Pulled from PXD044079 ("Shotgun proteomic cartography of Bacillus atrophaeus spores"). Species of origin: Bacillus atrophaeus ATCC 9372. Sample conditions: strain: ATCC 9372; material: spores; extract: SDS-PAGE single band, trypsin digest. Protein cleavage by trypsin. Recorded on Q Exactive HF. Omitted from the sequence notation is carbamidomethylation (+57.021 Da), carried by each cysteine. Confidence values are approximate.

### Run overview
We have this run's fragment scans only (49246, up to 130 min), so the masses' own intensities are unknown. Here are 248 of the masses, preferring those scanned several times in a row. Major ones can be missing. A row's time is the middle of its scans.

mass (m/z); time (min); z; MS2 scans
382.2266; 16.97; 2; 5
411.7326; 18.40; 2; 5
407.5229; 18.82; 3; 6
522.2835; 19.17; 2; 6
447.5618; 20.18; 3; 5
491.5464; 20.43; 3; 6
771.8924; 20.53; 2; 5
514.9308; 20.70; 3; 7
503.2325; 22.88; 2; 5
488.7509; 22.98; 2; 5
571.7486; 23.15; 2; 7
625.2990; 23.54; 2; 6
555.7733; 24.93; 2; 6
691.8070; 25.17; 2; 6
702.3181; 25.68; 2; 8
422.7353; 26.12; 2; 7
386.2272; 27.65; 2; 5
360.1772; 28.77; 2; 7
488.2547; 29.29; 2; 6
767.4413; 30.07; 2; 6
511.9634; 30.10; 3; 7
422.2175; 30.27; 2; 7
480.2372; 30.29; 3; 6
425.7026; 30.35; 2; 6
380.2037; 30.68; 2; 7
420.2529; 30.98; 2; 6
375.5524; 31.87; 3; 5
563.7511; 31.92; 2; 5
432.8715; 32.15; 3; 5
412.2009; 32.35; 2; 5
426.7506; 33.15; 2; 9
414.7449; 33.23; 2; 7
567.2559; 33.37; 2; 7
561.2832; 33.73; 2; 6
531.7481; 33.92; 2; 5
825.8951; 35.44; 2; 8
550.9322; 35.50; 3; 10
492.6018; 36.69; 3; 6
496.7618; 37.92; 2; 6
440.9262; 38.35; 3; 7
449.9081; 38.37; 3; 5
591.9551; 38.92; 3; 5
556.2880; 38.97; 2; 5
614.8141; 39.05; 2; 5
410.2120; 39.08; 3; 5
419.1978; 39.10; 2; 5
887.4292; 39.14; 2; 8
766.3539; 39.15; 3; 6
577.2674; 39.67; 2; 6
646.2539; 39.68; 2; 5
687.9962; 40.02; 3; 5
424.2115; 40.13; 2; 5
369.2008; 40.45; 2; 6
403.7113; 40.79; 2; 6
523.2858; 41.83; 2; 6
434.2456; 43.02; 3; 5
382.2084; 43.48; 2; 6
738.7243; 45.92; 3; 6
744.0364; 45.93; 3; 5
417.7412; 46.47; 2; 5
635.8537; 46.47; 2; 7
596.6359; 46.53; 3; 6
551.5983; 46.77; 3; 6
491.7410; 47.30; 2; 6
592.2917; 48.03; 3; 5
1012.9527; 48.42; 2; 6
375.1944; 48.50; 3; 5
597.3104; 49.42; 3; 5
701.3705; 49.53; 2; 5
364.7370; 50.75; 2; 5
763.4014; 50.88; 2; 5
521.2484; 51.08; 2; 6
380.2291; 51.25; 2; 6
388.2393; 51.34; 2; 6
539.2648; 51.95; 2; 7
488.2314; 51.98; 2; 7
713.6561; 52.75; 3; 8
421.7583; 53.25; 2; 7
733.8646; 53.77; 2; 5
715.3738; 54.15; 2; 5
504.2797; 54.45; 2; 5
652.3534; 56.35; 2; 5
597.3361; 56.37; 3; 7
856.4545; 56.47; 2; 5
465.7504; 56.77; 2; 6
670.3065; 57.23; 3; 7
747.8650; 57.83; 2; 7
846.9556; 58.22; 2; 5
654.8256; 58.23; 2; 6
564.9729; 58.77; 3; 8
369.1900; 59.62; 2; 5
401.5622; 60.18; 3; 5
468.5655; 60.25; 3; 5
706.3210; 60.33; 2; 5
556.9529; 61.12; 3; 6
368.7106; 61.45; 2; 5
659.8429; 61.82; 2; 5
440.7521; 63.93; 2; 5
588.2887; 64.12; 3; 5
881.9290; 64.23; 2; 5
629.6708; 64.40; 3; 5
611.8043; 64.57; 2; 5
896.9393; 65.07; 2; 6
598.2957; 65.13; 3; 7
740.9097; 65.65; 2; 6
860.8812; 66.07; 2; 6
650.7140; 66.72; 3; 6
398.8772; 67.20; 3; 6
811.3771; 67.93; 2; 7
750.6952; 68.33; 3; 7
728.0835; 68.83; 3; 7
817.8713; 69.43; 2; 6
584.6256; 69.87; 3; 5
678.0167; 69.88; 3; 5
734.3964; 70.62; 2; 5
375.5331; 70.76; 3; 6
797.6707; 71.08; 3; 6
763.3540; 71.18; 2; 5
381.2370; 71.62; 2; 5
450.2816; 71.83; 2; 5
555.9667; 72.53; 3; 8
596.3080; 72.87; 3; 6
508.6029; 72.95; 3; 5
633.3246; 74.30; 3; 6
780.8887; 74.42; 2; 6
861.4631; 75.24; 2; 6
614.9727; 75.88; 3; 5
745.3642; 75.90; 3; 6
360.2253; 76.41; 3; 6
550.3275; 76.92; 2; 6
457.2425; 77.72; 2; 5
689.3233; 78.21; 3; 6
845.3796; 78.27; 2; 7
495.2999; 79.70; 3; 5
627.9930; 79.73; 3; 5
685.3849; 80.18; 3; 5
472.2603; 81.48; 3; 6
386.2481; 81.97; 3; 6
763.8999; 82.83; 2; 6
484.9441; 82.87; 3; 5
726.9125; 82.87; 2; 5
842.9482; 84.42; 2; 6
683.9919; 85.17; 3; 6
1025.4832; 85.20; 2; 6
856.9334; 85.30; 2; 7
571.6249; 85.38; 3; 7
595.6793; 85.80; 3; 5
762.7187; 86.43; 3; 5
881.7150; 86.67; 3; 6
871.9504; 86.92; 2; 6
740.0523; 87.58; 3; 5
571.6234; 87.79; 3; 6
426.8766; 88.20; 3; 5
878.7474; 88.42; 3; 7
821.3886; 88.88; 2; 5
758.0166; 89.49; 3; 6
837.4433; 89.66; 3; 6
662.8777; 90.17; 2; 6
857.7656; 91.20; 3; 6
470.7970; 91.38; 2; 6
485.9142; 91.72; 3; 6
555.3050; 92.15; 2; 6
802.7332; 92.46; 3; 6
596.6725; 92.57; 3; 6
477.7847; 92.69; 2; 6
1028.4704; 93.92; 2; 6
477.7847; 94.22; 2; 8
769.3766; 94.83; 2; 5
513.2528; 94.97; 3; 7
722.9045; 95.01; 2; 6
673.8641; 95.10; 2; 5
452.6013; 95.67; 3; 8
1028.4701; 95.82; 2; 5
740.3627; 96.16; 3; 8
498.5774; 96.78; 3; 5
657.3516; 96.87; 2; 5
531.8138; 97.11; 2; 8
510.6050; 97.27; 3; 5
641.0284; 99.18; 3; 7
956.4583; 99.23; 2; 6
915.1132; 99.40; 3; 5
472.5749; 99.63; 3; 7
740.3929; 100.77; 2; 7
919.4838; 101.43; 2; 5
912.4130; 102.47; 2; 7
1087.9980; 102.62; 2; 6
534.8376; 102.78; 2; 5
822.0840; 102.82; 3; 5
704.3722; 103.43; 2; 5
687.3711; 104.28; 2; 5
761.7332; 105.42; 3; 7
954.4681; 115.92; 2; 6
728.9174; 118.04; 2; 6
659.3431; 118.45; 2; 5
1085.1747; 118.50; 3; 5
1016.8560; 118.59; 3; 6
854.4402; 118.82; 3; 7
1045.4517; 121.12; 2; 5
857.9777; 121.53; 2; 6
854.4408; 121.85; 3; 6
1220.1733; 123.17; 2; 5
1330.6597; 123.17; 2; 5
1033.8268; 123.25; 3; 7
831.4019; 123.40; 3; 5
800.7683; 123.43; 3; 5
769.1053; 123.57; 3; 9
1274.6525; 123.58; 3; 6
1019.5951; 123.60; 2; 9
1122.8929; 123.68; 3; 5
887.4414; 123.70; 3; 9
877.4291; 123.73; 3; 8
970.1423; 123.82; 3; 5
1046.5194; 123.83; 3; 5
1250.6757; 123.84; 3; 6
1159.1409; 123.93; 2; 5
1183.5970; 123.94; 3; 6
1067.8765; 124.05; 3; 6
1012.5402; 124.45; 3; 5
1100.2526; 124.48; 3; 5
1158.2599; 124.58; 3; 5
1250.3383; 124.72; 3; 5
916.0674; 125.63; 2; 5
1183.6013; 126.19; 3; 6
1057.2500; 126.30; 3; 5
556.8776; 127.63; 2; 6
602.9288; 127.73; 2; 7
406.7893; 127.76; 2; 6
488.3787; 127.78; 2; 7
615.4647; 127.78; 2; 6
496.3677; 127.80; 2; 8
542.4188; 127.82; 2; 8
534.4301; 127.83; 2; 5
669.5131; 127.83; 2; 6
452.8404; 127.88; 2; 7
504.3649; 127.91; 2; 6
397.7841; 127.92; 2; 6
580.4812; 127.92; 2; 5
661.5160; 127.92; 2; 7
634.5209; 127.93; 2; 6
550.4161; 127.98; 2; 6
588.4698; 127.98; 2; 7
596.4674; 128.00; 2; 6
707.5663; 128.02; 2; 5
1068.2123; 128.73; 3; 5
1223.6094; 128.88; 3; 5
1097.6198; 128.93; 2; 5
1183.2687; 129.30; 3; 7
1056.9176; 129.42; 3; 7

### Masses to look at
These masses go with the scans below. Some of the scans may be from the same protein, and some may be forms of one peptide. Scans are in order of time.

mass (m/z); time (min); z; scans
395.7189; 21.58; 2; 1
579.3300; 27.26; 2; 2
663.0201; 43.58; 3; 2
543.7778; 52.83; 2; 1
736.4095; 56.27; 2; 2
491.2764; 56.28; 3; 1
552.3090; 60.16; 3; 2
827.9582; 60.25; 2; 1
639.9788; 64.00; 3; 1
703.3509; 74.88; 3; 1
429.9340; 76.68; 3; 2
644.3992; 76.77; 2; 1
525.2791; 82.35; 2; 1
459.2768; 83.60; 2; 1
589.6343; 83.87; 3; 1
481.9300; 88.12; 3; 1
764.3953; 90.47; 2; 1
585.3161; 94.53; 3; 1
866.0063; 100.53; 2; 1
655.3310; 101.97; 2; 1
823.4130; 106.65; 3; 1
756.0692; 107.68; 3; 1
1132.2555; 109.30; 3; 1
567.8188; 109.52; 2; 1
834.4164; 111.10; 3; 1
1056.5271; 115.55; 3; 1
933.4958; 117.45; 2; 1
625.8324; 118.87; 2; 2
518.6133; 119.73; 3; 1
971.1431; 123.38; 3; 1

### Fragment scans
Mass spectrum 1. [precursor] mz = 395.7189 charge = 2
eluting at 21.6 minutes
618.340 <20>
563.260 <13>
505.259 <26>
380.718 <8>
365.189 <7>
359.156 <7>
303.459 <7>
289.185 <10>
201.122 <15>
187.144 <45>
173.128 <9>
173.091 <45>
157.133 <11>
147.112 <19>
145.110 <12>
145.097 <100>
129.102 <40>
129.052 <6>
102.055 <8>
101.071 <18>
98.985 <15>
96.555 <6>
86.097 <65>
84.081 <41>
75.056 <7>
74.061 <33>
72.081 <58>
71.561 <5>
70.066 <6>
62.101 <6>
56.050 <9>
What it could be:
- TALSEAAK, secure
From: Small ribosomal subunit protein bS20 (rpsT, A0ABN3ZB09)
Interpreted peaks:
| m/z | ion |
|---|---|
| 145.097 | a2 |
| 86.097 | Imm-L/I |
| 173.091 | b2 |
| 84.081 | Imm-K-NH3 |
| 129.102 | y1-H2O |
| 74.061 | a1 |
| 505.259 | y5 |
| 618.340 | y6 |
| 147.112 | y1 |
| 201.122 | y2-NH3 |
| 289.185 | y3 |
| 102.055 | Imm-E |
| 359.156 | internal SEAA |

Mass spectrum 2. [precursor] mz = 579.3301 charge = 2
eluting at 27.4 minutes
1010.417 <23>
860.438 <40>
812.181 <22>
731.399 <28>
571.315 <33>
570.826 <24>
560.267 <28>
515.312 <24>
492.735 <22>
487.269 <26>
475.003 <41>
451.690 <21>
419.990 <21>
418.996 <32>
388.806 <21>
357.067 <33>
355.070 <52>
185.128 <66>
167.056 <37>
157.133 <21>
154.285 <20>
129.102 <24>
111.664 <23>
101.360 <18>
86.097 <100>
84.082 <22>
What it could be:
- IAIEQAGEKAK, probable
From: Bifunctional purine biosynthesis protein PurH (purH, A0ABM5LTC5)
Interpreted peaks:
| m/z | ion |
|---|---|
| 86.097 | Imm-L/I |
| 185.128 | b2 |
| 860.438 | y8 |
| 731.399 | y7 |
| 487.269 | y9++ |
| 129.102 | y1-H2O |
| 570.826 | p-NH3++ |
| 84.082 | Imm-K-NH3 |
| 157.133 | a2 |

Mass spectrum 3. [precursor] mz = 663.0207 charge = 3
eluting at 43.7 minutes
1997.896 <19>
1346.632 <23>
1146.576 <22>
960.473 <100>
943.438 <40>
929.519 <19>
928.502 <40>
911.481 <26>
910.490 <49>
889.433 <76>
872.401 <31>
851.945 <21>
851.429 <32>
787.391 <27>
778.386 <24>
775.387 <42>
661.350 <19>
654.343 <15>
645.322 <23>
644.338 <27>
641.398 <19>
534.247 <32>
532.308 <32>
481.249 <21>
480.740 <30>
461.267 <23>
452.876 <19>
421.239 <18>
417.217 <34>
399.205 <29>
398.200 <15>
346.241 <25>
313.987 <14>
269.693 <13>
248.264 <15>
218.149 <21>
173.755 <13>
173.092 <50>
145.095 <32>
What it could be:
- TAIKQVEASVANNEADKAK, secure
From: Small ribosomal subunit protein bS20 (rpsT, A0ABN3ZB09)
Interpreted peaks:
| m/z | ion |
|---|---|
| 960.473 | y9 |
| 889.433 | y8 |
| 173.092 | b2 |
| 910.490 | b9-H2O |
| 775.387 | y7 |
| 928.502 | b9 |
| 943.438 | y9-NH3 |
| 532.308 | y5 |
| 145.095 | a2 |
| 851.429 | y16++ |
| 872.401 | y8-NH3 |
| 480.740 | y9++ |
| 787.391 | y15++ |
| 911.481 | b9-NH3 |
| 346.241 | y3 |
| 778.386 | y15-H2O++ |
| 461.267 | y4 |
| 1346.632 | y13 |
| 1146.576 | y11 |
| 218.149 | y2 |
| 641.398 | b6 |
| 661.350 | y6 |
| 421.239 | b8++ |

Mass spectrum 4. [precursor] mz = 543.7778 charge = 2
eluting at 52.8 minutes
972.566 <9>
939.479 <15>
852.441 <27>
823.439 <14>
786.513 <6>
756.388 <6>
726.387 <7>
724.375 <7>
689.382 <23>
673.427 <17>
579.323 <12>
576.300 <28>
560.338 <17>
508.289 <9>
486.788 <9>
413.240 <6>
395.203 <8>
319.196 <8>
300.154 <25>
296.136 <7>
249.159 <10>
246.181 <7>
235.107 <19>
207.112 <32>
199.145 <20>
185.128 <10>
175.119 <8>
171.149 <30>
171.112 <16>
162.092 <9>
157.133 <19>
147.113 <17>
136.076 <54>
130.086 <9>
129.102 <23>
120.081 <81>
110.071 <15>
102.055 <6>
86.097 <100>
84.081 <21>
What it could be:
- FSYIEQTAK, secure
From: Fusion methylase and nucleotide pyrophosphohydrolase (BATR1942_18900, A0ABM5M3G4)
Interpreted peaks:
| m/z | ion |
|---|---|
| 86.097 | Imm-L/I |
| 120.081 | Imm-F |
| 136.076 | Imm-Y |
| 207.112 | a2 |
| 576.300 | y5 |
| 852.441 | y7 |
| 689.382 | y6 |
| 129.102 | y1-H2O |
| 84.081 | Imm-K-NH3 |
| 235.107 | b2 |
| 147.113 | y1 |
| 939.479 | y8 |
| 130.086 | y1-NH3 |
| 319.196 | y3 |
| 102.055 | Imm-E |
Another precursor seems to contribute: LGELLGKEVK/2 at m/z 543.33, with b2 171.112, y2 246.181, b3 300.154, b4 413.240, y5 560.338, y6 673.427, y7 786.513, y9 972.566

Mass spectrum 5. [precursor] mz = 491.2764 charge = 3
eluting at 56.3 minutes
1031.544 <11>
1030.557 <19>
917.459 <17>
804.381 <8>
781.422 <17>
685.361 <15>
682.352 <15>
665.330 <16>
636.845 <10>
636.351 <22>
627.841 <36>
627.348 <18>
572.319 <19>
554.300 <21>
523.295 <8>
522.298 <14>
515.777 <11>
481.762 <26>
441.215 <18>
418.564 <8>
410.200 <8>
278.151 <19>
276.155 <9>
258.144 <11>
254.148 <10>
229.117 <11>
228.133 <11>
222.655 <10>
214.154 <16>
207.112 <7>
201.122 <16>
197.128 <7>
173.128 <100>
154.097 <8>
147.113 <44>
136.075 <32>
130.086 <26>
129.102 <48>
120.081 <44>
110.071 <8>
What it could be:
- TVQLLIDRQEEK, secure
From: Fusion methylase and nucleotide pyrophosphohydrolase (BATR1942_18900, A0ABM5M3G4)
Interpreted peaks:
| m/z | ion |
|---|---|
| 173.128 | a2 |
| 129.102 | y1-H2O |
| 147.113 | y1 |
| 627.841 | y10-NH3++ |
| 130.086 | y1-NH3 |
| 636.351 | y10++ |
| 1030.557 | y8 |
| 572.319 | y9++ |
| 627.348 | y10-H2O++ |
| 917.459 | y7 |
| 201.122 | b2 |
| 258.144 | y2-H2O |
| 229.117 | internal ID |
| 228.133 | internal VQ |
| 515.777 | y8++ |
| 276.155 | y2 |
| 804.381 | y6 |
Another precursor seems to contribute: QAVQLYMK/2 at m/z 490.77, with y2 278.151, y3 441.215, y4 554.300, y5 682.352, y6 781.422

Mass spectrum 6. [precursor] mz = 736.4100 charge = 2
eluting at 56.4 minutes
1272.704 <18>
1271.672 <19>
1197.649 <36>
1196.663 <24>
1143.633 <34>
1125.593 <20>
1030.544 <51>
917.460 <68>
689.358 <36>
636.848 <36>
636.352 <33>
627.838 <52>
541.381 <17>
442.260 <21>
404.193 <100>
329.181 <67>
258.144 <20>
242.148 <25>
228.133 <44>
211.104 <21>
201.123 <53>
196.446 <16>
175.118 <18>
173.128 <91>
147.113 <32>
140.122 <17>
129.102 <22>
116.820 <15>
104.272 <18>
Same neutral mass as scan 5, at another charge and at about the same time. The peaks in common include scan 5's b2, y1, y7, y8 and y10++.
What it could be:
- TVQLLIDRQEEK, secure
From: Fusion methylase and nucleotide pyrophosphohydrolase (BATR1942_18900, A0ABM5M3G4)
Interpreted peaks:
| m/z | ion |
|---|---|
| 173.128 | a2 |
| 917.460 | y7 |
| 329.181 | b3 |
| 201.123 | b2 |
| 627.838 | y10-NH3++ |
| 1030.544 | y8 |
| 228.133 | internal VQ |
| 689.358 | y5 |
| 1143.633 | y9 |
| 636.352 | y10++ |
| 147.113 | y1 |
| 242.148 | internal QL |
| 1196.663 | b10 |
| 129.102 | y1-H2O |
| 442.260 | b4 |
| 258.144 | y2-H2O |
| 1271.672 | y10 |

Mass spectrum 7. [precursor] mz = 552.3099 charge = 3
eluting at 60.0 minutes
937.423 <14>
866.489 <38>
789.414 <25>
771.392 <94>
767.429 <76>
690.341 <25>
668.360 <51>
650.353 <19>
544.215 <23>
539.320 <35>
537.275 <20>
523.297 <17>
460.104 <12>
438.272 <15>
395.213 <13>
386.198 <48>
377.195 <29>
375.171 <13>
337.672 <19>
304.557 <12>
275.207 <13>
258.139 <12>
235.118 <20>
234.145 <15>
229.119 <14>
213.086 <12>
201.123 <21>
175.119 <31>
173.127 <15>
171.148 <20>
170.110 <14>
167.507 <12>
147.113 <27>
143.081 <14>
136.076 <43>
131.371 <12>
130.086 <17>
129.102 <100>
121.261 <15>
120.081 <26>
What it could be:
- MDKTITVVVETYKK, secure
From: Small ribosomal subunit protein uS17 (rpsQ, A0ABM5M414)
Interpreted peaks:
| m/z | ion |
|---|---|
| 129.102 | y1-H2O |
| 767.429 | y6 |
| 668.360 | y5 |
| 136.076 | Imm-Y |
| 866.489 | y7 |
| 539.320 | y4 |
| 147.113 | y1 |
| 789.414 | b7 |
| 690.341 | b6 |
| 201.123 | internal TV |
| 650.353 | y5-H2O |
| 130.086 | y1-NH3 |
| 173.127 | internal TV-CO |
| 438.272 | y3 |
| 229.119 | internal VE |
| 275.207 | y2 |
| 375.171 | b3 |
| 395.213 | b7++ |

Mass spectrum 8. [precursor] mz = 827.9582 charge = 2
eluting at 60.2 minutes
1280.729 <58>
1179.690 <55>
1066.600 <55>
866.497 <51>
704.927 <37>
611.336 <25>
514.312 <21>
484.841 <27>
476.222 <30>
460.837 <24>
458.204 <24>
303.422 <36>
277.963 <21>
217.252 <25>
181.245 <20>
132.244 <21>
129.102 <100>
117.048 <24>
What it could be:
- MDKTITVVVETYKK, probable
From: Small ribosomal subunit protein uS17 (rpsQ, A0ABM5M414)
Interpreted peaks:
| m/z | ion |
|---|---|
| 129.102 | y1-H2O |
| 1280.729 | y11 |
| 1179.690 | y10 |
| 1066.600 | y9 |
| 866.497 | y7 |
| 704.927 | y12++ |
| 476.222 | b4 |
| 458.204 | b4-H2O |

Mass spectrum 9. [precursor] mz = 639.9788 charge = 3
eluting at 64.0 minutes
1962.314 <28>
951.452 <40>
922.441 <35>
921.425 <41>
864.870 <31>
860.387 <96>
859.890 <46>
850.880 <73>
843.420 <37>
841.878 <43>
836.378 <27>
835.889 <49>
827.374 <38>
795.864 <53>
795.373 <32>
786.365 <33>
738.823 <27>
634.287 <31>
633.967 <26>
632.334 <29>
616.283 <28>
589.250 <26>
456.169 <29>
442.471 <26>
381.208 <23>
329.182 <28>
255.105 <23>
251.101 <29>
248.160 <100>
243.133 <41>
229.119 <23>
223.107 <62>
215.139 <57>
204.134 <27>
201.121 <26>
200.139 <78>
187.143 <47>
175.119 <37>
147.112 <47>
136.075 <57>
What it could be: no reliable match

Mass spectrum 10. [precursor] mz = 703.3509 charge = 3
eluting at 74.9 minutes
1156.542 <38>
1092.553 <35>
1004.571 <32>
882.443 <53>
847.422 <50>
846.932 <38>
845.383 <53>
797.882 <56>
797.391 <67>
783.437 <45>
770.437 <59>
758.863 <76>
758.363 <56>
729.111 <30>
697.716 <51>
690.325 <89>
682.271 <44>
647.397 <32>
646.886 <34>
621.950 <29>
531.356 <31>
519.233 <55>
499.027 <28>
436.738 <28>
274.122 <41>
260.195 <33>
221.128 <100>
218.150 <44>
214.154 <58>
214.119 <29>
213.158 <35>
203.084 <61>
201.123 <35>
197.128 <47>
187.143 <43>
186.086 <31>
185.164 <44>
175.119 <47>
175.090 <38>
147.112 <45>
What it could be:
- AMAAAVTLTNDEHGVAHMIR, probable
From: Phosphatase (BATR1942_16075, A0ABM5M1W1)
Interpreted peaks:
| m/z | ion |
|---|---|
| 690.325 | y12++ |
| 797.391 | y14++ |
| 203.084 | b2 |
| 882.443 | y16++ |
| 175.119 | y1 |
| 783.437 | y7 |
| 274.122 | b3 |
| 846.932 | y15++ |
| 175.090 | a2 |
| 214.119 | internal AAA |

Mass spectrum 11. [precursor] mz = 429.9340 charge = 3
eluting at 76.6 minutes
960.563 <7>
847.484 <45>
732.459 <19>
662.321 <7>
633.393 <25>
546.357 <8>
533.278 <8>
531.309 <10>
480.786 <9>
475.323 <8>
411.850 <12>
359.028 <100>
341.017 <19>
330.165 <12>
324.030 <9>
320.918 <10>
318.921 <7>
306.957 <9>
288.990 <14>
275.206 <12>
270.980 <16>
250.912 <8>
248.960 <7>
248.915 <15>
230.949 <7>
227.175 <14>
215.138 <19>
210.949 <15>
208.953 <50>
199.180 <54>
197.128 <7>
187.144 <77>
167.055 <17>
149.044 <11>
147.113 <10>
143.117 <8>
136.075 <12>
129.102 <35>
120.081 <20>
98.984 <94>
What it could be:
- LLTLDVSASIKK, secure
From: Bifunctional purine biosynthesis protein PurH (purH, A0ABM5LTC5)
Interpreted peaks:
| m/z | ion |
|---|---|
| 199.180 | a2 |
| 847.484 | y8 |
| 129.102 | y1-H2O |
| 633.393 | y6 |
| 732.459 | y7 |
| 227.175 | b2 |
| 275.206 | y2 |
| 330.165 | internal TLD |
| 147.113 | y1 |
| 531.309 | y10++ |
| 480.786 | y9++ |
| 546.357 | y5 |
| 475.323 | y4 |
| 960.563 | y9 |

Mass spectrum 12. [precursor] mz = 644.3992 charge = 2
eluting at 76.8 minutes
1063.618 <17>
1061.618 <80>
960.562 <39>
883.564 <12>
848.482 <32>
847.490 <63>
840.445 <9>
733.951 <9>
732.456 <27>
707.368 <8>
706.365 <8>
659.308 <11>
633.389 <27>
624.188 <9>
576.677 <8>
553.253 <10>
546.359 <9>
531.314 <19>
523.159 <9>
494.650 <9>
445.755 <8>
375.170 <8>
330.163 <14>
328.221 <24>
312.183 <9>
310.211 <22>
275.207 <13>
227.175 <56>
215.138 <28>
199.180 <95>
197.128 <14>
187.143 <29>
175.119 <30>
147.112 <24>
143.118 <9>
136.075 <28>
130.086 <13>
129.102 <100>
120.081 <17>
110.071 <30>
The same neutral mass as scan 11, in a different charge state and at about the same time. Shared peaks include that scan's y1, y2, y5, y6, y7, y8, y9 and y10++.
What it could be:
- LLTLDVSASIKK, secure
From: Bifunctional purine biosynthesis protein PurH (purH, A0ABM5LTC5)
Interpreted peaks:
| m/z | ion |
|---|---|
| 129.102 | y1-H2O |
| 199.180 | a2 |
| 1061.618 | y10 |
| 847.490 | y8 |
| 227.175 | b2 |
| 960.562 | y9 |
| 187.143 | internal LT-CO |
| 215.138 | internal LT |
| 732.456 | y7 |
| 633.389 | y6 |
| 147.112 | y1 |
| 328.221 | b3 |
| 310.211 | b3-H2O |
| 531.314 | y10++ |
| 330.163 | internal TLD |
| 197.128 | internal LT-H2O |
| 130.086 | y1-NH3 |
| 275.207 | y2 |
| 546.359 | y5 |

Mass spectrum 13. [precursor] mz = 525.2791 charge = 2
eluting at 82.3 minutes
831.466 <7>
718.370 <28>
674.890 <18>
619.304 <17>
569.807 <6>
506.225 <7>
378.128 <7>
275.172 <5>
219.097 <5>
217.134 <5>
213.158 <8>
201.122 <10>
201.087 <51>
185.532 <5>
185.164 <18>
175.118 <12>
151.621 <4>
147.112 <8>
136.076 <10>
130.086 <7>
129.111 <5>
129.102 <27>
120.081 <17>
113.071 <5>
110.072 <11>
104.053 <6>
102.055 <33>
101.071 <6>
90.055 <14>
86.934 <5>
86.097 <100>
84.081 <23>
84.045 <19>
What it could be:
- VLKDFDIEA, secure
From: dTTP/UTP pyrophosphatase (BATR1942_11790, A0ABM5LZD6)
Interpreted peaks:
| m/z | ion |
|---|---|
| 86.097 | Imm-L/I |
| 201.087 | y2-H2O |
| 102.055 | Imm-E |
| 718.370 | b6 |
| 84.081 | Imm-K-NH3 |
| 84.045 | Imm-E-H2O |
| 185.164 | a2 |
| 120.081 | Imm-F |
| 90.055 | y1 |
| 213.158 | b2 |
| 506.225 | internal KDFD |
| 378.128 | internal DFD |
| 831.466 | b7 |
| 219.097 | y2 |

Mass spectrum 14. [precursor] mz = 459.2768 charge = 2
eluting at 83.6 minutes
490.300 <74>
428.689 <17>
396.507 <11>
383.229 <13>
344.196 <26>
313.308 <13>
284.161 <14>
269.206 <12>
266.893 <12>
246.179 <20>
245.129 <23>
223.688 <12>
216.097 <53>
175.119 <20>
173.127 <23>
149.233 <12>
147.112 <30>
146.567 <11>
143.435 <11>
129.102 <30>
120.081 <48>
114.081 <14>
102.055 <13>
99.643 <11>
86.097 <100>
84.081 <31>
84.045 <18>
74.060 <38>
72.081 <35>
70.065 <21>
What it could be:
- TNLVPFVK, secure
From: Bifunctional purine biosynthesis protein PurH (purH, A0ABM5LTC5)
Interpreted peaks:
| m/z | ion |
|---|---|
| 86.097 | Imm-L/I |
| 490.300 | y4 |
| 216.097 | b2 |
| 120.081 | Imm-F |
| 74.060 | a1 |
| 72.081 | Imm-V |
| 84.081 | Imm-K-NH3 |
| 147.112 | y1 |
| 129.102 | y1-H2O |
| 344.196 | internal VPF |
| 245.129 | internal PF |
| 70.065 | Imm-P |
| 246.179 | y2 |

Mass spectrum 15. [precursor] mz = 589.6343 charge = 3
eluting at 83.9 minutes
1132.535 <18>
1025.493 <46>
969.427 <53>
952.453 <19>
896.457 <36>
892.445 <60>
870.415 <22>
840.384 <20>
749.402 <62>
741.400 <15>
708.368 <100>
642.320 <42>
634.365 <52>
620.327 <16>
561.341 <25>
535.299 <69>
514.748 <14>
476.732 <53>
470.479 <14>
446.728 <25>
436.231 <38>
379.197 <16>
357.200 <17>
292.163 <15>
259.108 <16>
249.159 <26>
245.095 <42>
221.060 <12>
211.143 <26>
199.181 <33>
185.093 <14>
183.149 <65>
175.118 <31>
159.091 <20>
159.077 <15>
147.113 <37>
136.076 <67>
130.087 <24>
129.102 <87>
What it could be:
- AQEKNAVEFDVVNFR with an M+1 precursor, secure
From: tRNA (guanine-N(1)-)-methyltransferase (trmD, A0ABM5LW69)
Interpreted peaks:
| m/z | ion |
|---|---|
| 535.299 | y4 |
| 749.402 | y6 |
| 634.365 | y5 |
| 1025.493 | y8 |
| 642.320 | b6 |
| 436.231 | y3 |
| 896.457 | y7 |
| 175.118 | y1 |
| 870.415 | b8 |
| 1132.535 | b10 |
| 741.400 | b7 |

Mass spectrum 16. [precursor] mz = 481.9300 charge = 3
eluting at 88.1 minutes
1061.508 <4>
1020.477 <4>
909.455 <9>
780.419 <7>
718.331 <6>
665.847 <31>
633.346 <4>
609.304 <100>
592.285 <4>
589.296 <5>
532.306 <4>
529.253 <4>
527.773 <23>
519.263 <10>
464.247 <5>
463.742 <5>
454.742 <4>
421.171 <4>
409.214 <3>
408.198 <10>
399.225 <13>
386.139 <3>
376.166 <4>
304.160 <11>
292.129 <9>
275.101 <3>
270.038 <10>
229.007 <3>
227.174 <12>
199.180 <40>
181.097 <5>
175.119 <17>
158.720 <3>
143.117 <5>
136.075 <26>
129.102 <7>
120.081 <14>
What it could be:
- LLYQEFTAFRR, secure
From: Fusion methylase and nucleotide pyrophosphohydrolase (BATR1942_18900, A0ABM5M3G4)
Interpreted peaks:
| m/z | ion |
|---|---|
| 609.304 | y9++ |
| 199.180 | a2 |
| 665.847 | y10++ |
| 136.075 | Imm-Y |
| 527.773 | y8++ |
| 175.119 | y1 |
| 120.081 | Imm-F |
| 399.225 | y6++ |
| 227.174 | b2 |
| 519.263 | y8-NH3++ |
| 292.129 | internal YQ |
| 909.455 | y7-NH3 |
| 780.419 | y6-NH3 |
| 464.247 | y7++ isotope |
| 463.742 | y7++ |
| 421.171 | internal YQE |
| 454.742 | y7-H2O++ |
| 633.346 | y5-NH3 |

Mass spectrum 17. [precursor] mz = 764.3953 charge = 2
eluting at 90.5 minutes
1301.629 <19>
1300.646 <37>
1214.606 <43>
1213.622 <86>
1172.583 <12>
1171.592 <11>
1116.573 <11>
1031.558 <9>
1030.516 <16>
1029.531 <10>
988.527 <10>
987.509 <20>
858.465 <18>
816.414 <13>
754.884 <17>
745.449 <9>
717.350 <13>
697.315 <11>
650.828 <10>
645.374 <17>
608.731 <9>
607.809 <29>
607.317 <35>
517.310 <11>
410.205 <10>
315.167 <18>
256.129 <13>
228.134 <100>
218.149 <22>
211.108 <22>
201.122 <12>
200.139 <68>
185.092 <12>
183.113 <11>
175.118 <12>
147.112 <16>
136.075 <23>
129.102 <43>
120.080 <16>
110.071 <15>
What it could be:
- NLSPEENVQWLAK, secure
From: dTTP/UTP pyrophosphatase (BATR1942_11790, A0ABM5LZD6)
Interpreted peaks:
| m/z | ion |
|---|---|
| 228.134 | b2 |
| 1213.622 | y10 |
| 200.139 | a2 |
| 129.102 | y1-H2O |
| 1300.646 | y11 |
| 607.317 | y10++ |
| 218.149 | y2 |
| 211.108 | b2-NH3 |
| 987.509 | y8 |
| 315.167 | b3 |
| 645.374 | y5 |
| 147.112 | y1 |
| 185.092 | internal SP |
| 201.122 | y2-NH3 |
| 697.315 | internal PEENVQ |
| 1116.573 | y9 |
| 517.310 | y4 |
| 650.828 | y11++ |

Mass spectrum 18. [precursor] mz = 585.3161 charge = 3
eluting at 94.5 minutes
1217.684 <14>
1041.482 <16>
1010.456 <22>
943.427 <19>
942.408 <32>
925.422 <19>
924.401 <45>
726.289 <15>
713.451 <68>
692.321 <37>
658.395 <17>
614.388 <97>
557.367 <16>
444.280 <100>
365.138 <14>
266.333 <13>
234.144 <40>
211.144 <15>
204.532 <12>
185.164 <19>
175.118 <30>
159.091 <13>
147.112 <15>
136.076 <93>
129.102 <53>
What it could be:
- KIDGDYYSVVGLPISK, secure
From: dTTP/UTP pyrophosphatase (BATR1942_11790, A0ABM5LZD6)
Interpreted peaks:
| m/z | ion |
|---|---|
| 444.280 | y4 |
| 614.388 | y6 |
| 136.076 | Imm-Y |
| 713.451 | y7 |
| 129.102 | y1-H2O |
| 924.401 | b8-H2O |
| 234.144 | y2 |
| 692.321 | b6 |
| 942.408 | b8 |
| 557.367 | y5 |
| 1041.482 | b9 |
| 147.112 | y1 |
| 211.144 | internal LP |

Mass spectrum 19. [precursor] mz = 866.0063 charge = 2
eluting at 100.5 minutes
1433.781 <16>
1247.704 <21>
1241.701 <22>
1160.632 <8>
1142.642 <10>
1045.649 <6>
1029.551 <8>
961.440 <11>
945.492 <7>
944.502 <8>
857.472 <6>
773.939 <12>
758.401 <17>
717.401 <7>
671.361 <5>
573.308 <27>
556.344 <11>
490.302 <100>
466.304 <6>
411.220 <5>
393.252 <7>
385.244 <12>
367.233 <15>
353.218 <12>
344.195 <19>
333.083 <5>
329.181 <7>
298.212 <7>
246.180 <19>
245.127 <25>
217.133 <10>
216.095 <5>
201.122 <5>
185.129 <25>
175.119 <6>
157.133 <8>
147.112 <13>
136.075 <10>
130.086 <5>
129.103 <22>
Compared with scan 14, this peptide measures about 813.46 Da heavier. The peaks in common include that scan's y1, y2 and y4. Shifted by that mass: scan 14's b2 to 1029.551 (b10 here).
What it could be:
- ALISVSDKTNLVPFVK, secure
From: Bifunctional purine biosynthesis protein PurH (purH, A0ABM5LTC5)
Interpreted peaks:
| m/z | ion |
|---|---|
| 490.302 | y4 |
| 185.129 | b2 |
| 245.127 | internal PF |
| 1241.701 | b12 |
| 129.103 | y1-H2O |
| 1247.704 | y11 |
| 246.180 | y2 |
| 344.195 | internal VPF |
| 1433.781 | y13 |
| 367.233 | b4-H2O |
| 147.112 | y1 |
| 385.244 | b4 |
| 773.939 | y14++ |
| 217.133 | internal PF-CO |
| 1142.642 | b11 |
| 157.133 | a2 |
| 1029.551 | b10 |
| 717.401 | y13++ |
| 329.181 | internal TNL |
| 393.252 | y3 |
| 298.212 | b3 |
| 466.304 | b5-H2O |
| 1045.649 | y9 |
| 201.122 | internal IS |
| 130.086 | y1-NH3 |

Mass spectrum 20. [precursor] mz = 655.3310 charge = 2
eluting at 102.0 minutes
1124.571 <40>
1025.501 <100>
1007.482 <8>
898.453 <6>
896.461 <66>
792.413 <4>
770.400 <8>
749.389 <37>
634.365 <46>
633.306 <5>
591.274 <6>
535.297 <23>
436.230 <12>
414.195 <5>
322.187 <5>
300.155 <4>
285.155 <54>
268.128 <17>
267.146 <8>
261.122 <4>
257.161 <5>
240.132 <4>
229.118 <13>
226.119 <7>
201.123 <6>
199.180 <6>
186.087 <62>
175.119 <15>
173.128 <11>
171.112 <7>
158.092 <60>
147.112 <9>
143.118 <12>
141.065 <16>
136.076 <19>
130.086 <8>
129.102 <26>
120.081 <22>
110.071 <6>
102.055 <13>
What it could be:
- NAVEFDVVNFR, secure
From: tRNA (guanine-N(1)-)-methyltransferase (trmD, A0ABM5LW69)
Interpreted peaks:
| m/z | ion |
|---|---|
| 1025.501 | y8 |
| 896.461 | y7 |
| 186.087 | b2 |
| 158.092 | a2 |
| 285.155 | b3 |
| 634.365 | y5 |
| 1124.571 | y9 |
| 749.389 | y6 |
| 535.297 | y4 |
| 120.081 | Imm-F |
| 268.128 | b3-NH3 |
| 175.119 | y1 |
| 102.055 | Imm-E |
| 229.118 | internal VE |
| 436.230 | y3 |
| 143.118 | internal AV-CO |
| 267.146 | b3-H2O |
| 171.112 | internal AV |
| 201.123 | internal VE-CO |
| 257.161 | a3 |
| 414.195 | b4 |
| 322.187 | y2 |
| 300.155 | internal AVE |

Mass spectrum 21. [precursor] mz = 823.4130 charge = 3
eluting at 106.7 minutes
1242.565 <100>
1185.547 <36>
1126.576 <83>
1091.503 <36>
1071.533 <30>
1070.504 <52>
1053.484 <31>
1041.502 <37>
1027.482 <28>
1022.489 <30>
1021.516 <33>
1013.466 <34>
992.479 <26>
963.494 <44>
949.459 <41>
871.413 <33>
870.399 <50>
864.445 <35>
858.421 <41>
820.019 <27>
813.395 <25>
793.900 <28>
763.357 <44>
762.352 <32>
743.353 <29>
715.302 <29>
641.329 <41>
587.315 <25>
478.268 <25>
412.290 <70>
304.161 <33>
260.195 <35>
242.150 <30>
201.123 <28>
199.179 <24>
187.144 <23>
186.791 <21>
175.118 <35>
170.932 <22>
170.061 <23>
What it could be:
- KLGIPMNETAAVGDSLNDYSMLK with an M+1 precursor, probable
From: Phosphatase (BATR1942_16075, A0ABM5M1W1)
Interpreted peaks:
| m/z | ion |
|---|---|
| 1242.565 | y11 |
| 1126.576 | b11 |
| 412.290 | b4 |
| 1070.504 | y9 |
| 870.399 | y7 |
| 641.329 | y5 |
| 1185.547 | y10 |
| 260.195 | y2 |
| 1053.484 | y9-NH3 |
| 242.150 | internal AAV |
| 478.268 | y4 |

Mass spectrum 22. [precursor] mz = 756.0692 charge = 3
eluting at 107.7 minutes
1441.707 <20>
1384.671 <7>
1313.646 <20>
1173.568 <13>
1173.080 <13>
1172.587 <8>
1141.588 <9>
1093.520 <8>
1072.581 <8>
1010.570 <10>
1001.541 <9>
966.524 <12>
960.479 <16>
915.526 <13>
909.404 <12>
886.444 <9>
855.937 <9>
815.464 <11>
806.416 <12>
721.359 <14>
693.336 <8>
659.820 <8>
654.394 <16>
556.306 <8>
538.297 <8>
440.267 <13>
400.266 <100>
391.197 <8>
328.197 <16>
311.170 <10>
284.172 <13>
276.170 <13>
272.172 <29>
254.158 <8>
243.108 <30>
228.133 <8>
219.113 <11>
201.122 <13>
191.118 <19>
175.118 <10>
What it could be:
- AGNITVVGLGAGDMDQLTLGVHK, secure
From: Fusion methylase and nucleotide pyrophosphohydrolase (BATR1942_18900, A0ABM5M3G4)
Interpreted peaks:
| m/z | ion |
|---|---|
| 243.108 | b3 |
| 1313.646 | y12 |
| 1441.707 | y14 |
| 654.394 | y6 |
| 721.359 | y14++ |
| 284.172 | y2 |
| 440.267 | y4 |
| 806.416 | y16++ |
| 1010.570 | b12 |
| 855.937 | y17++ |
| 1141.588 | y10 |
| 228.133 | internal GLG |
| 538.297 | b6-H2O |
| 556.306 | b6 |
| 1384.671 | y13 |

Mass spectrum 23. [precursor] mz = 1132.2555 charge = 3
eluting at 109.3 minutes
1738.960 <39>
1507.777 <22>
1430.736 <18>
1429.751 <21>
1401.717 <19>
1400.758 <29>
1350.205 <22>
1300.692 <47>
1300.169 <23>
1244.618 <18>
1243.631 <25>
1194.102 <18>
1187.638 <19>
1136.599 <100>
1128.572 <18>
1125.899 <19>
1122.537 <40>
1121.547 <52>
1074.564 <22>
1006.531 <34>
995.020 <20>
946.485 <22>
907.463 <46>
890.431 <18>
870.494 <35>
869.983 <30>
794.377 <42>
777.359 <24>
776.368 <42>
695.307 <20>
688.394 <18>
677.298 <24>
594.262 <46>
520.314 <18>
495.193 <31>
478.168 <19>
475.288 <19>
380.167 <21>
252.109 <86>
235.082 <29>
What it could be:
- NHQDVTVIVDPADYSPVLNQIKEEGGVSLQK with an M+2 precursor, secure
From: Bifunctional purine biosynthesis protein PurH (purH, A0ABM5LTC5)
Interpreted peaks:
| m/z | ion |
|---|---|
| 1136.599 | y21++ |
| 252.109 | b2 |
| 1121.547 | b10 |
| 594.262 | b5 |
| 907.463 | b8 |
| 776.368 | b7-H2O |
| 794.377 | b7 |
| 1738.960 | y16 |
| 1006.531 | b9 |
| 495.193 | b4 |
| 869.983 | y16++ |
| 235.082 | b2-NH3 |
| 1243.631 | y23++ |
| 677.298 | b6-H2O |
| 777.359 | b7-NH3 |
| 1300.169 | y24++ |
| 1074.564 | y10 |
| 946.485 | y9 |
| 380.167 | b3 |
| 1429.751 | y13 |
| 995.020 | y18++ |
| 695.307 | b6 |
| 478.168 | b4-NH3 |
| 1125.899 | p-NH3+++ |
| 475.288 | y4 |
| 688.394 | y7 |
| 1194.102 | y22++ |
| 890.431 | b8-NH3 |

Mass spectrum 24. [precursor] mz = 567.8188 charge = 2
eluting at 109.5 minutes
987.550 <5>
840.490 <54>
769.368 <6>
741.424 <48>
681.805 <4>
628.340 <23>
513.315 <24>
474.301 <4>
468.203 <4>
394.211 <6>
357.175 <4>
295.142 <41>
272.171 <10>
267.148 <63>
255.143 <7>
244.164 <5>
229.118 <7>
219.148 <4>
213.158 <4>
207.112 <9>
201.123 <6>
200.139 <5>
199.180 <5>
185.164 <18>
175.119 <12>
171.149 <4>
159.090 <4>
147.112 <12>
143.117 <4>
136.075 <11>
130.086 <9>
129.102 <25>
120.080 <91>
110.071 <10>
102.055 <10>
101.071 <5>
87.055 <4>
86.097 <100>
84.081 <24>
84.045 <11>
What it could be:
- FFVLDQLPR, secure
From: 2-succinylbenzoate--CoA ligase (menE, A0ABM5M0L2)
Interpreted peaks:
| m/z | ion |
|---|---|
| 86.097 | Imm-L/I |
| 120.080 | Imm-F |
| 267.148 | a2 |
| 840.490 | y7 |
| 741.424 | y6 |
| 295.142 | b2 |
| 513.315 | y4 |
| 628.340 | y5 |
| 185.164 | internal VL-CO |
| 175.119 | y1 |
| 84.045 | Imm-Q-NH3 |
| 272.171 | y2 |
| 229.118 | internal LD |
| 255.143 | y2-NH3 |
| 394.211 | b3 |
| 201.123 | internal LD-CO |
| 101.071 | Imm-Q |
| 213.158 | internal VL |
| 357.175 | internal LDQ |

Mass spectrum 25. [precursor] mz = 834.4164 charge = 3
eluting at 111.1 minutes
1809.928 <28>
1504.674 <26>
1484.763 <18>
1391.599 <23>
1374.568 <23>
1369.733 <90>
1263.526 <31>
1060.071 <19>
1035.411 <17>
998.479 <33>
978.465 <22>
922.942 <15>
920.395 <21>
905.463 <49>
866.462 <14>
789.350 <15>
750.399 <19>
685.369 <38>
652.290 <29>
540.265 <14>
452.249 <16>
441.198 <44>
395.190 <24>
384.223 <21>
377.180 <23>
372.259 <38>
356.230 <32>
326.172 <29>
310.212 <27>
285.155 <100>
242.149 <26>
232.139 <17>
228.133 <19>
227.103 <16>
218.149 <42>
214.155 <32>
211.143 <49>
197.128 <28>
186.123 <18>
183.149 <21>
What it could be:
- QLTSVQGGLLIQDLDMHGFDDAK, probable
From: Bifunctional purine biosynthesis protein PurH (purH, A0ABM5LTC5)
Interpreted peaks:
| m/z | ion |
|---|---|
| 218.149 | y2 |
| 214.155 | a2 |
| 1263.526 | y11 |
| 652.290 | y6 |
| 326.172 | b3-NH3 |
| 242.149 | b2 |
| 1504.674 | y13 |
| 1374.568 | y12-NH3 |
| 1391.599 | y12 |
| 978.465 | y18-NH3++ |
| 920.395 | y8 |
| 228.133 | internal GGL |
| 1035.411 | y9 |
| 922.942 | y17++ |
| 789.350 | y7 |
| 866.462 | b9-H2O |
Another precursor seems to contribute: VANVPIVPEVDPPEELFAVDPKK/3 at m/z 834.79, with b3 285.155, y3 372.259, b4 384.223, y12 1369.733, y13 1484.763, y16 1809.928

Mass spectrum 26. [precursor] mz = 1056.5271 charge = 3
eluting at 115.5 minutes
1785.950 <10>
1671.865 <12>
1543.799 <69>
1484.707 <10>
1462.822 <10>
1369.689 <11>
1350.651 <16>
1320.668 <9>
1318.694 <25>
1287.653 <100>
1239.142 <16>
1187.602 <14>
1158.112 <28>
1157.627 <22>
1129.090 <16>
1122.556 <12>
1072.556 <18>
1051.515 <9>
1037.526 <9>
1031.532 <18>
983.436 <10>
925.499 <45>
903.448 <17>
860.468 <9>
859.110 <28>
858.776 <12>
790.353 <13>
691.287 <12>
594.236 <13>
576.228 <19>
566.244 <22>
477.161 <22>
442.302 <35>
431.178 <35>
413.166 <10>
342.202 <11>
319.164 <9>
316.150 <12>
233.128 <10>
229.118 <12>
What it could be:
- TVDDYPYGGGAGMVLKPQPVFDAVEELTAK, probable
From: tRNA (guanine-N(1)-)-methyltransferase (trmD, A0ABM5LW69)
Interpreted peaks:
| m/z | ion |
|---|---|
| 1287.653 | y25++ |
| 1543.799 | y14 |
| 431.178 | b4 |
| 1318.694 | y12 |
| 1157.627 | y23++ |
| 566.244 | a5 |
| 576.228 | b5-H2O |
| 1239.142 | y24++ |
| 1129.090 | y22++ |
| 594.236 | b5 |
| 1122.556 | y10 |
| 229.118 | internal VE |
| 1671.865 | y15 |
| 316.150 | b3 |
| 691.287 | b6 |
| 413.166 | b4-H2O |
| 860.468 | y8 |

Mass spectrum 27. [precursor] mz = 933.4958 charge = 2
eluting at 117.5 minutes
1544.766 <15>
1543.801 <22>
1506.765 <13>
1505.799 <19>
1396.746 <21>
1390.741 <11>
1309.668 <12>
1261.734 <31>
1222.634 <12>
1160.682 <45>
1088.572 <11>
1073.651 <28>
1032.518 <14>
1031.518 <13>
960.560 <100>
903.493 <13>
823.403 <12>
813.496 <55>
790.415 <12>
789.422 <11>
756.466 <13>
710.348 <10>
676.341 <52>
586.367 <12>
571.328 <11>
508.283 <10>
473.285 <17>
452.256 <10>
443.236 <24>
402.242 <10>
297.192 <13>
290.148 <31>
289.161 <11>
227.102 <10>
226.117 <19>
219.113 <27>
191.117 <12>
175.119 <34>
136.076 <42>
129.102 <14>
What it could be:
- AFAADETSIFGGIIALNR, secure
From: Bifunctional purine biosynthesis protein PurH (purH, A0ABM5LTC5)
Interpreted peaks:
| m/z | ion |
|---|---|
| 960.560 | y9 |
| 813.496 | y8 |
| 1160.682 | y11 |
| 175.119 | y1 |
| 290.148 | b3 |
| 1261.734 | y12 |
| 1073.651 | y10 |
| 219.113 | b2 |
| 1505.799 | y14 |
| 473.285 | y4 |
| 756.466 | y7 |
| 191.117 | a2 |
| 586.367 | y5 |
| 289.161 | y2 |
| 1390.741 | y13 |
| 402.242 | y3 |

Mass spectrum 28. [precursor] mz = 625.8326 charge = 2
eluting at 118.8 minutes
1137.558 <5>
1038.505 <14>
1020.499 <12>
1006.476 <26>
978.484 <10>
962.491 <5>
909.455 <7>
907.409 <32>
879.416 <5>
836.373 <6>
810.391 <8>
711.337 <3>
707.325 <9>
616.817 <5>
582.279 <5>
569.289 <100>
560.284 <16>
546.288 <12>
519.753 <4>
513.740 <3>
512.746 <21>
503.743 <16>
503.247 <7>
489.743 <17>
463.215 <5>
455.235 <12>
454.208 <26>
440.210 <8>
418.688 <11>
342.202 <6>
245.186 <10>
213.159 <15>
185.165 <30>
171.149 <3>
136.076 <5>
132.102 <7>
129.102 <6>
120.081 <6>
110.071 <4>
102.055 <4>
What it could be:
- LVEVVEEAVII, carrying a calcium ion in place of two protons (+37.947 Da) at an undetermined site, probable
From: Small ribosomal subunit protein uS17 (rpsQ, A0ABM5M414)
Interpreted peaks:
| m/z | ion |
|---|---|
| 907.409 | b8 |
| 185.165 | a2 |
| 1006.476 | b9 |
| 213.159 | b2 |
| 1038.505 | y9 |
| 1020.499 | y9-H2O |
| 245.186 | y2 |
| 978.484 | a9 |
| 810.391 | y7 |
| 132.102 | y1 |
| 909.455 | y8 |
| 342.202 | b3 |
| 836.373 | b7 |
| 879.416 | a8 |
| 582.279 | y5 |
| 102.055 | Imm-E |

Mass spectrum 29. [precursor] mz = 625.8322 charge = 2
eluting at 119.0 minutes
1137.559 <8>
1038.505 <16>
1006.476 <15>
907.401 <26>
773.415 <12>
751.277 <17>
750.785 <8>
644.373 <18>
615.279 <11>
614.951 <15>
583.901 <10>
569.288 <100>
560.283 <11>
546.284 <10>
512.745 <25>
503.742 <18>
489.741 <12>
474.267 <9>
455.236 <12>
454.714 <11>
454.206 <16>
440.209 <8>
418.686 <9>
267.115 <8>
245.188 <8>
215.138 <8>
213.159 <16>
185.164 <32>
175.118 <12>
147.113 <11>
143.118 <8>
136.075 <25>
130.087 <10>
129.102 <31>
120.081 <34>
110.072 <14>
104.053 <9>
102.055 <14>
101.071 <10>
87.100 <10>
What it could be:
- LVEVVEEAVII plus a calcium ion in place of two protons (+37.947 Da), site not determined, uncertain
From: Small ribosomal subunit protein uS17 (rpsQ, A0ABM5M414), if the peptide is right
Interpreted peaks:
| m/z | ion |
|---|---|
| 185.164 | a2 |
| 907.401 | b8 |
| 1038.505 | y9 |
| 213.159 | b2 |
| 1006.476 | b9 |
| 102.055 | Imm-E |
| 245.188 | y2 |
| 1137.559 | y10 |

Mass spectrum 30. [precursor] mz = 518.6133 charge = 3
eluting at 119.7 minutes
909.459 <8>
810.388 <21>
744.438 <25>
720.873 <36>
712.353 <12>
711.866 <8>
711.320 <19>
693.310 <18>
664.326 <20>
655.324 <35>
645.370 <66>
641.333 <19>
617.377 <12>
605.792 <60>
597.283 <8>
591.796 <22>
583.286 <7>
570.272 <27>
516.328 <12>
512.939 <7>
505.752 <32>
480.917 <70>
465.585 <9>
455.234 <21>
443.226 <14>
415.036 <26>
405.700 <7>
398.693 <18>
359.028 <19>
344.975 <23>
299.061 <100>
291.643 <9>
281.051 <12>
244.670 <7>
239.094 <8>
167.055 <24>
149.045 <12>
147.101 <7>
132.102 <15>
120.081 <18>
Compared with scan 28, this peptide measures about 303.17 Da heavier. The peaks in common include scan 28's y1, y7 and y8. Shifted by that mass: that scan's b2 to 516.328 (b4 here), b3 to 645.370 (b5 here).
What it could be:
- FRLVEVVEEAVII, carrying a calcium ion in place of two protons (+37.947 Da) at an undetermined site, probable
From: Small ribosomal subunit protein uS17 (rpsQ, A0ABM5M414)
Interpreted peaks:
| m/z | ion |
|---|---|
| 645.370 | b5 |
| 605.792 | b10++ |
| 655.324 | b11++ |
| 570.272 | b9++ |
| 744.438 | b6 |
| 810.388 | y7 |
| 711.320 | y6 |
| 120.081 | Imm-F |
| 693.310 | y6-H2O |
| 132.102 | y1 |
| 617.377 | a5 |
| 516.328 | b4 |
| 711.866 | b12++ |
| 909.459 | y8 |
| 597.283 | b10-NH3++ |
| 512.939 | p-NH3+++ |

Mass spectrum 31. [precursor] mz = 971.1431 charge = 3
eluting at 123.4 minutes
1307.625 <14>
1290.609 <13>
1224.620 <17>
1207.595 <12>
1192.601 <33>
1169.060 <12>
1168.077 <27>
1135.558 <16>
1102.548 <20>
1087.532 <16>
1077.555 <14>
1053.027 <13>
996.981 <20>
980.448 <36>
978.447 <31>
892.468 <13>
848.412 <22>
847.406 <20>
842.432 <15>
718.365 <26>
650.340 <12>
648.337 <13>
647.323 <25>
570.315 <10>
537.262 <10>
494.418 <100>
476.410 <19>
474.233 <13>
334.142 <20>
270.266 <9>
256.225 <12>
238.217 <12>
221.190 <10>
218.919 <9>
What it could be: unknown

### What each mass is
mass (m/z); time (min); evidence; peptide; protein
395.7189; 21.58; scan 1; TALSEAAK; rpsT
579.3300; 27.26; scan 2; IAIEQAGEKAK; purH
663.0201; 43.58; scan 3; TAIKQVEASVANNEADKAK; rpsT
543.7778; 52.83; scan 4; FSYIEQTAK; Fusion methylase and nucleotide pyrophosphohydrolase (A0ABM5M3G4)
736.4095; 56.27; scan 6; TVQLLIDRQEEK; Fusion methylase and nucleotide pyrophosphohydrolase (A0ABM5M3G4)
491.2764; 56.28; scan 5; TVQLLIDRQEEK; Fusion methylase and nucleotide pyrophosphohydrolase (A0ABM5M3G4)
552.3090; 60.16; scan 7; MDKTITVVVETYKK; rpsQ
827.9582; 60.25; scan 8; MDKTITVVVETYKK; rpsQ
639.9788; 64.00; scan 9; unassigned; -
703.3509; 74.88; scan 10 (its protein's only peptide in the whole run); AMAAAVTLTNDEHGVAHMIR; Phosphatase (A0ABM5M1W1) (rests on one peptide)
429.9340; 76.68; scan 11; LLTLDVSASIKK; purH
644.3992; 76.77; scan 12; LLTLDVSASIKK; purH
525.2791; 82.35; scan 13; VLKDFDIEA; dTTP/UTP pyrophosphatase (A0ABM5LZD6)
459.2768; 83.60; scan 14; TNLVPFVK; purH
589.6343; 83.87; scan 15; AQEKNAVEFDVVNFR with an M+1 precursor; trmD
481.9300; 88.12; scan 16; LLYQEFTAFRR; Fusion methylase and nucleotide pyrophosphohydrolase (A0ABM5M3G4)
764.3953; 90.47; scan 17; NLSPEENVQWLAK; dTTP/UTP pyrophosphatase (A0ABM5LZD6)
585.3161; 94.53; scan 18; KIDGDYYSVVGLPISK; dTTP/UTP pyrophosphatase (A0ABM5LZD6)
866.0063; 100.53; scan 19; ALISVSDKTNLVPFVK; purH
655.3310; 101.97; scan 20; NAVEFDVVNFR; trmD
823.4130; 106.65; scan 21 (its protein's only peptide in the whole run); KLGIPMNETAAVGDSLNDYSMLK with an M+1 precursor; Phosphatase (A0ABM5M1W1) (rests on one peptide)
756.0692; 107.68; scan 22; AGNITVVGLGAGDMDQLTLGVHK; Fusion methylase and nucleotide pyrophosphohydrolase (A0ABM5M3G4)
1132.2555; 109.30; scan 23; NHQDVTVIVDPADYSPVLNQIKEEGGVSLQK with an M+2 precursor; purH
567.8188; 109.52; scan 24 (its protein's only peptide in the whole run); FFVLDQLPR; menE (rests on one peptide)
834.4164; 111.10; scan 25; QLTSVQGGLLIQDLDMHGFDDAK; purH
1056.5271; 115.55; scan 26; TVDDYPYGGGAGMVLKPQPVFDAVEELTAK; trmD
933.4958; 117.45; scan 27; AFAADETSIFGGIIALNR; purH
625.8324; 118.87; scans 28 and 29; LVEVVEEAVII with a calcium ion in place of two protons (+37.947 Da) (unlocalised); rpsQ
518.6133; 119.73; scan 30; FRLVEVVEEAVII, carrying a calcium ion in place of two protons (+37.947 Da) at an undetermined site; rpsQ
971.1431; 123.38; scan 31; unassigned; -

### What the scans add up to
- Scans 1 and 3: 2 peptides of Small ribosomal subunit protein bS20 (rpsT, A0ABN3ZB09). These scans cover residues 30-56 of its 88 residues.
- Scans 2, 11, 12, 14, 19, 23, 25 and 27: 7 peptides of Bifunctional purine biosynthesis protein PurH (purH, A0ABM5LTC5). These scans cover residues 6-21, 138-168, 294-311, 350-361, 364-386 and 442-452 of its 512 residues.
- Scans 4, 5, 6, 16 and 22: 4 peptides of Fusion methylase and nucleotide pyrophosphohydrolase (BATR1942_18900, A0ABM5M3G4). These scans cover residues 2-24, 99-110, 228-238 and 454-462 of its 495 residues.
- Scans 7, 8, 28 and 30: 3 peptides of Small ribosomal subunit protein uS17 (rpsQ, A0ABM5M414). These scans cover residues 19-32 and 75-87 of its 87 residues. Scan 29 may belong here too.
- Scans 10 and 21: 2 peptides of Phosphatase (BATR1942_16075, A0ABM5M1W1). These scans cover residues 224-246 and 263-282 of its 285 residues.
- Scans 13, 17 and 18: 3 peptides of dTTP/UTP pyrophosphatase (BATR1942_11790, A0ABM5LZD6). These scans cover residues 39-51, 162-177 and 181-189 of its 189 residues.
- Scans 15, 20 and 26: 3 peptides of tRNA (guanine-N(1)-)-methyltransferase (trmD, A0ABM5LW69). These scans cover residues 25-39 and 48-77 of its 243 residues.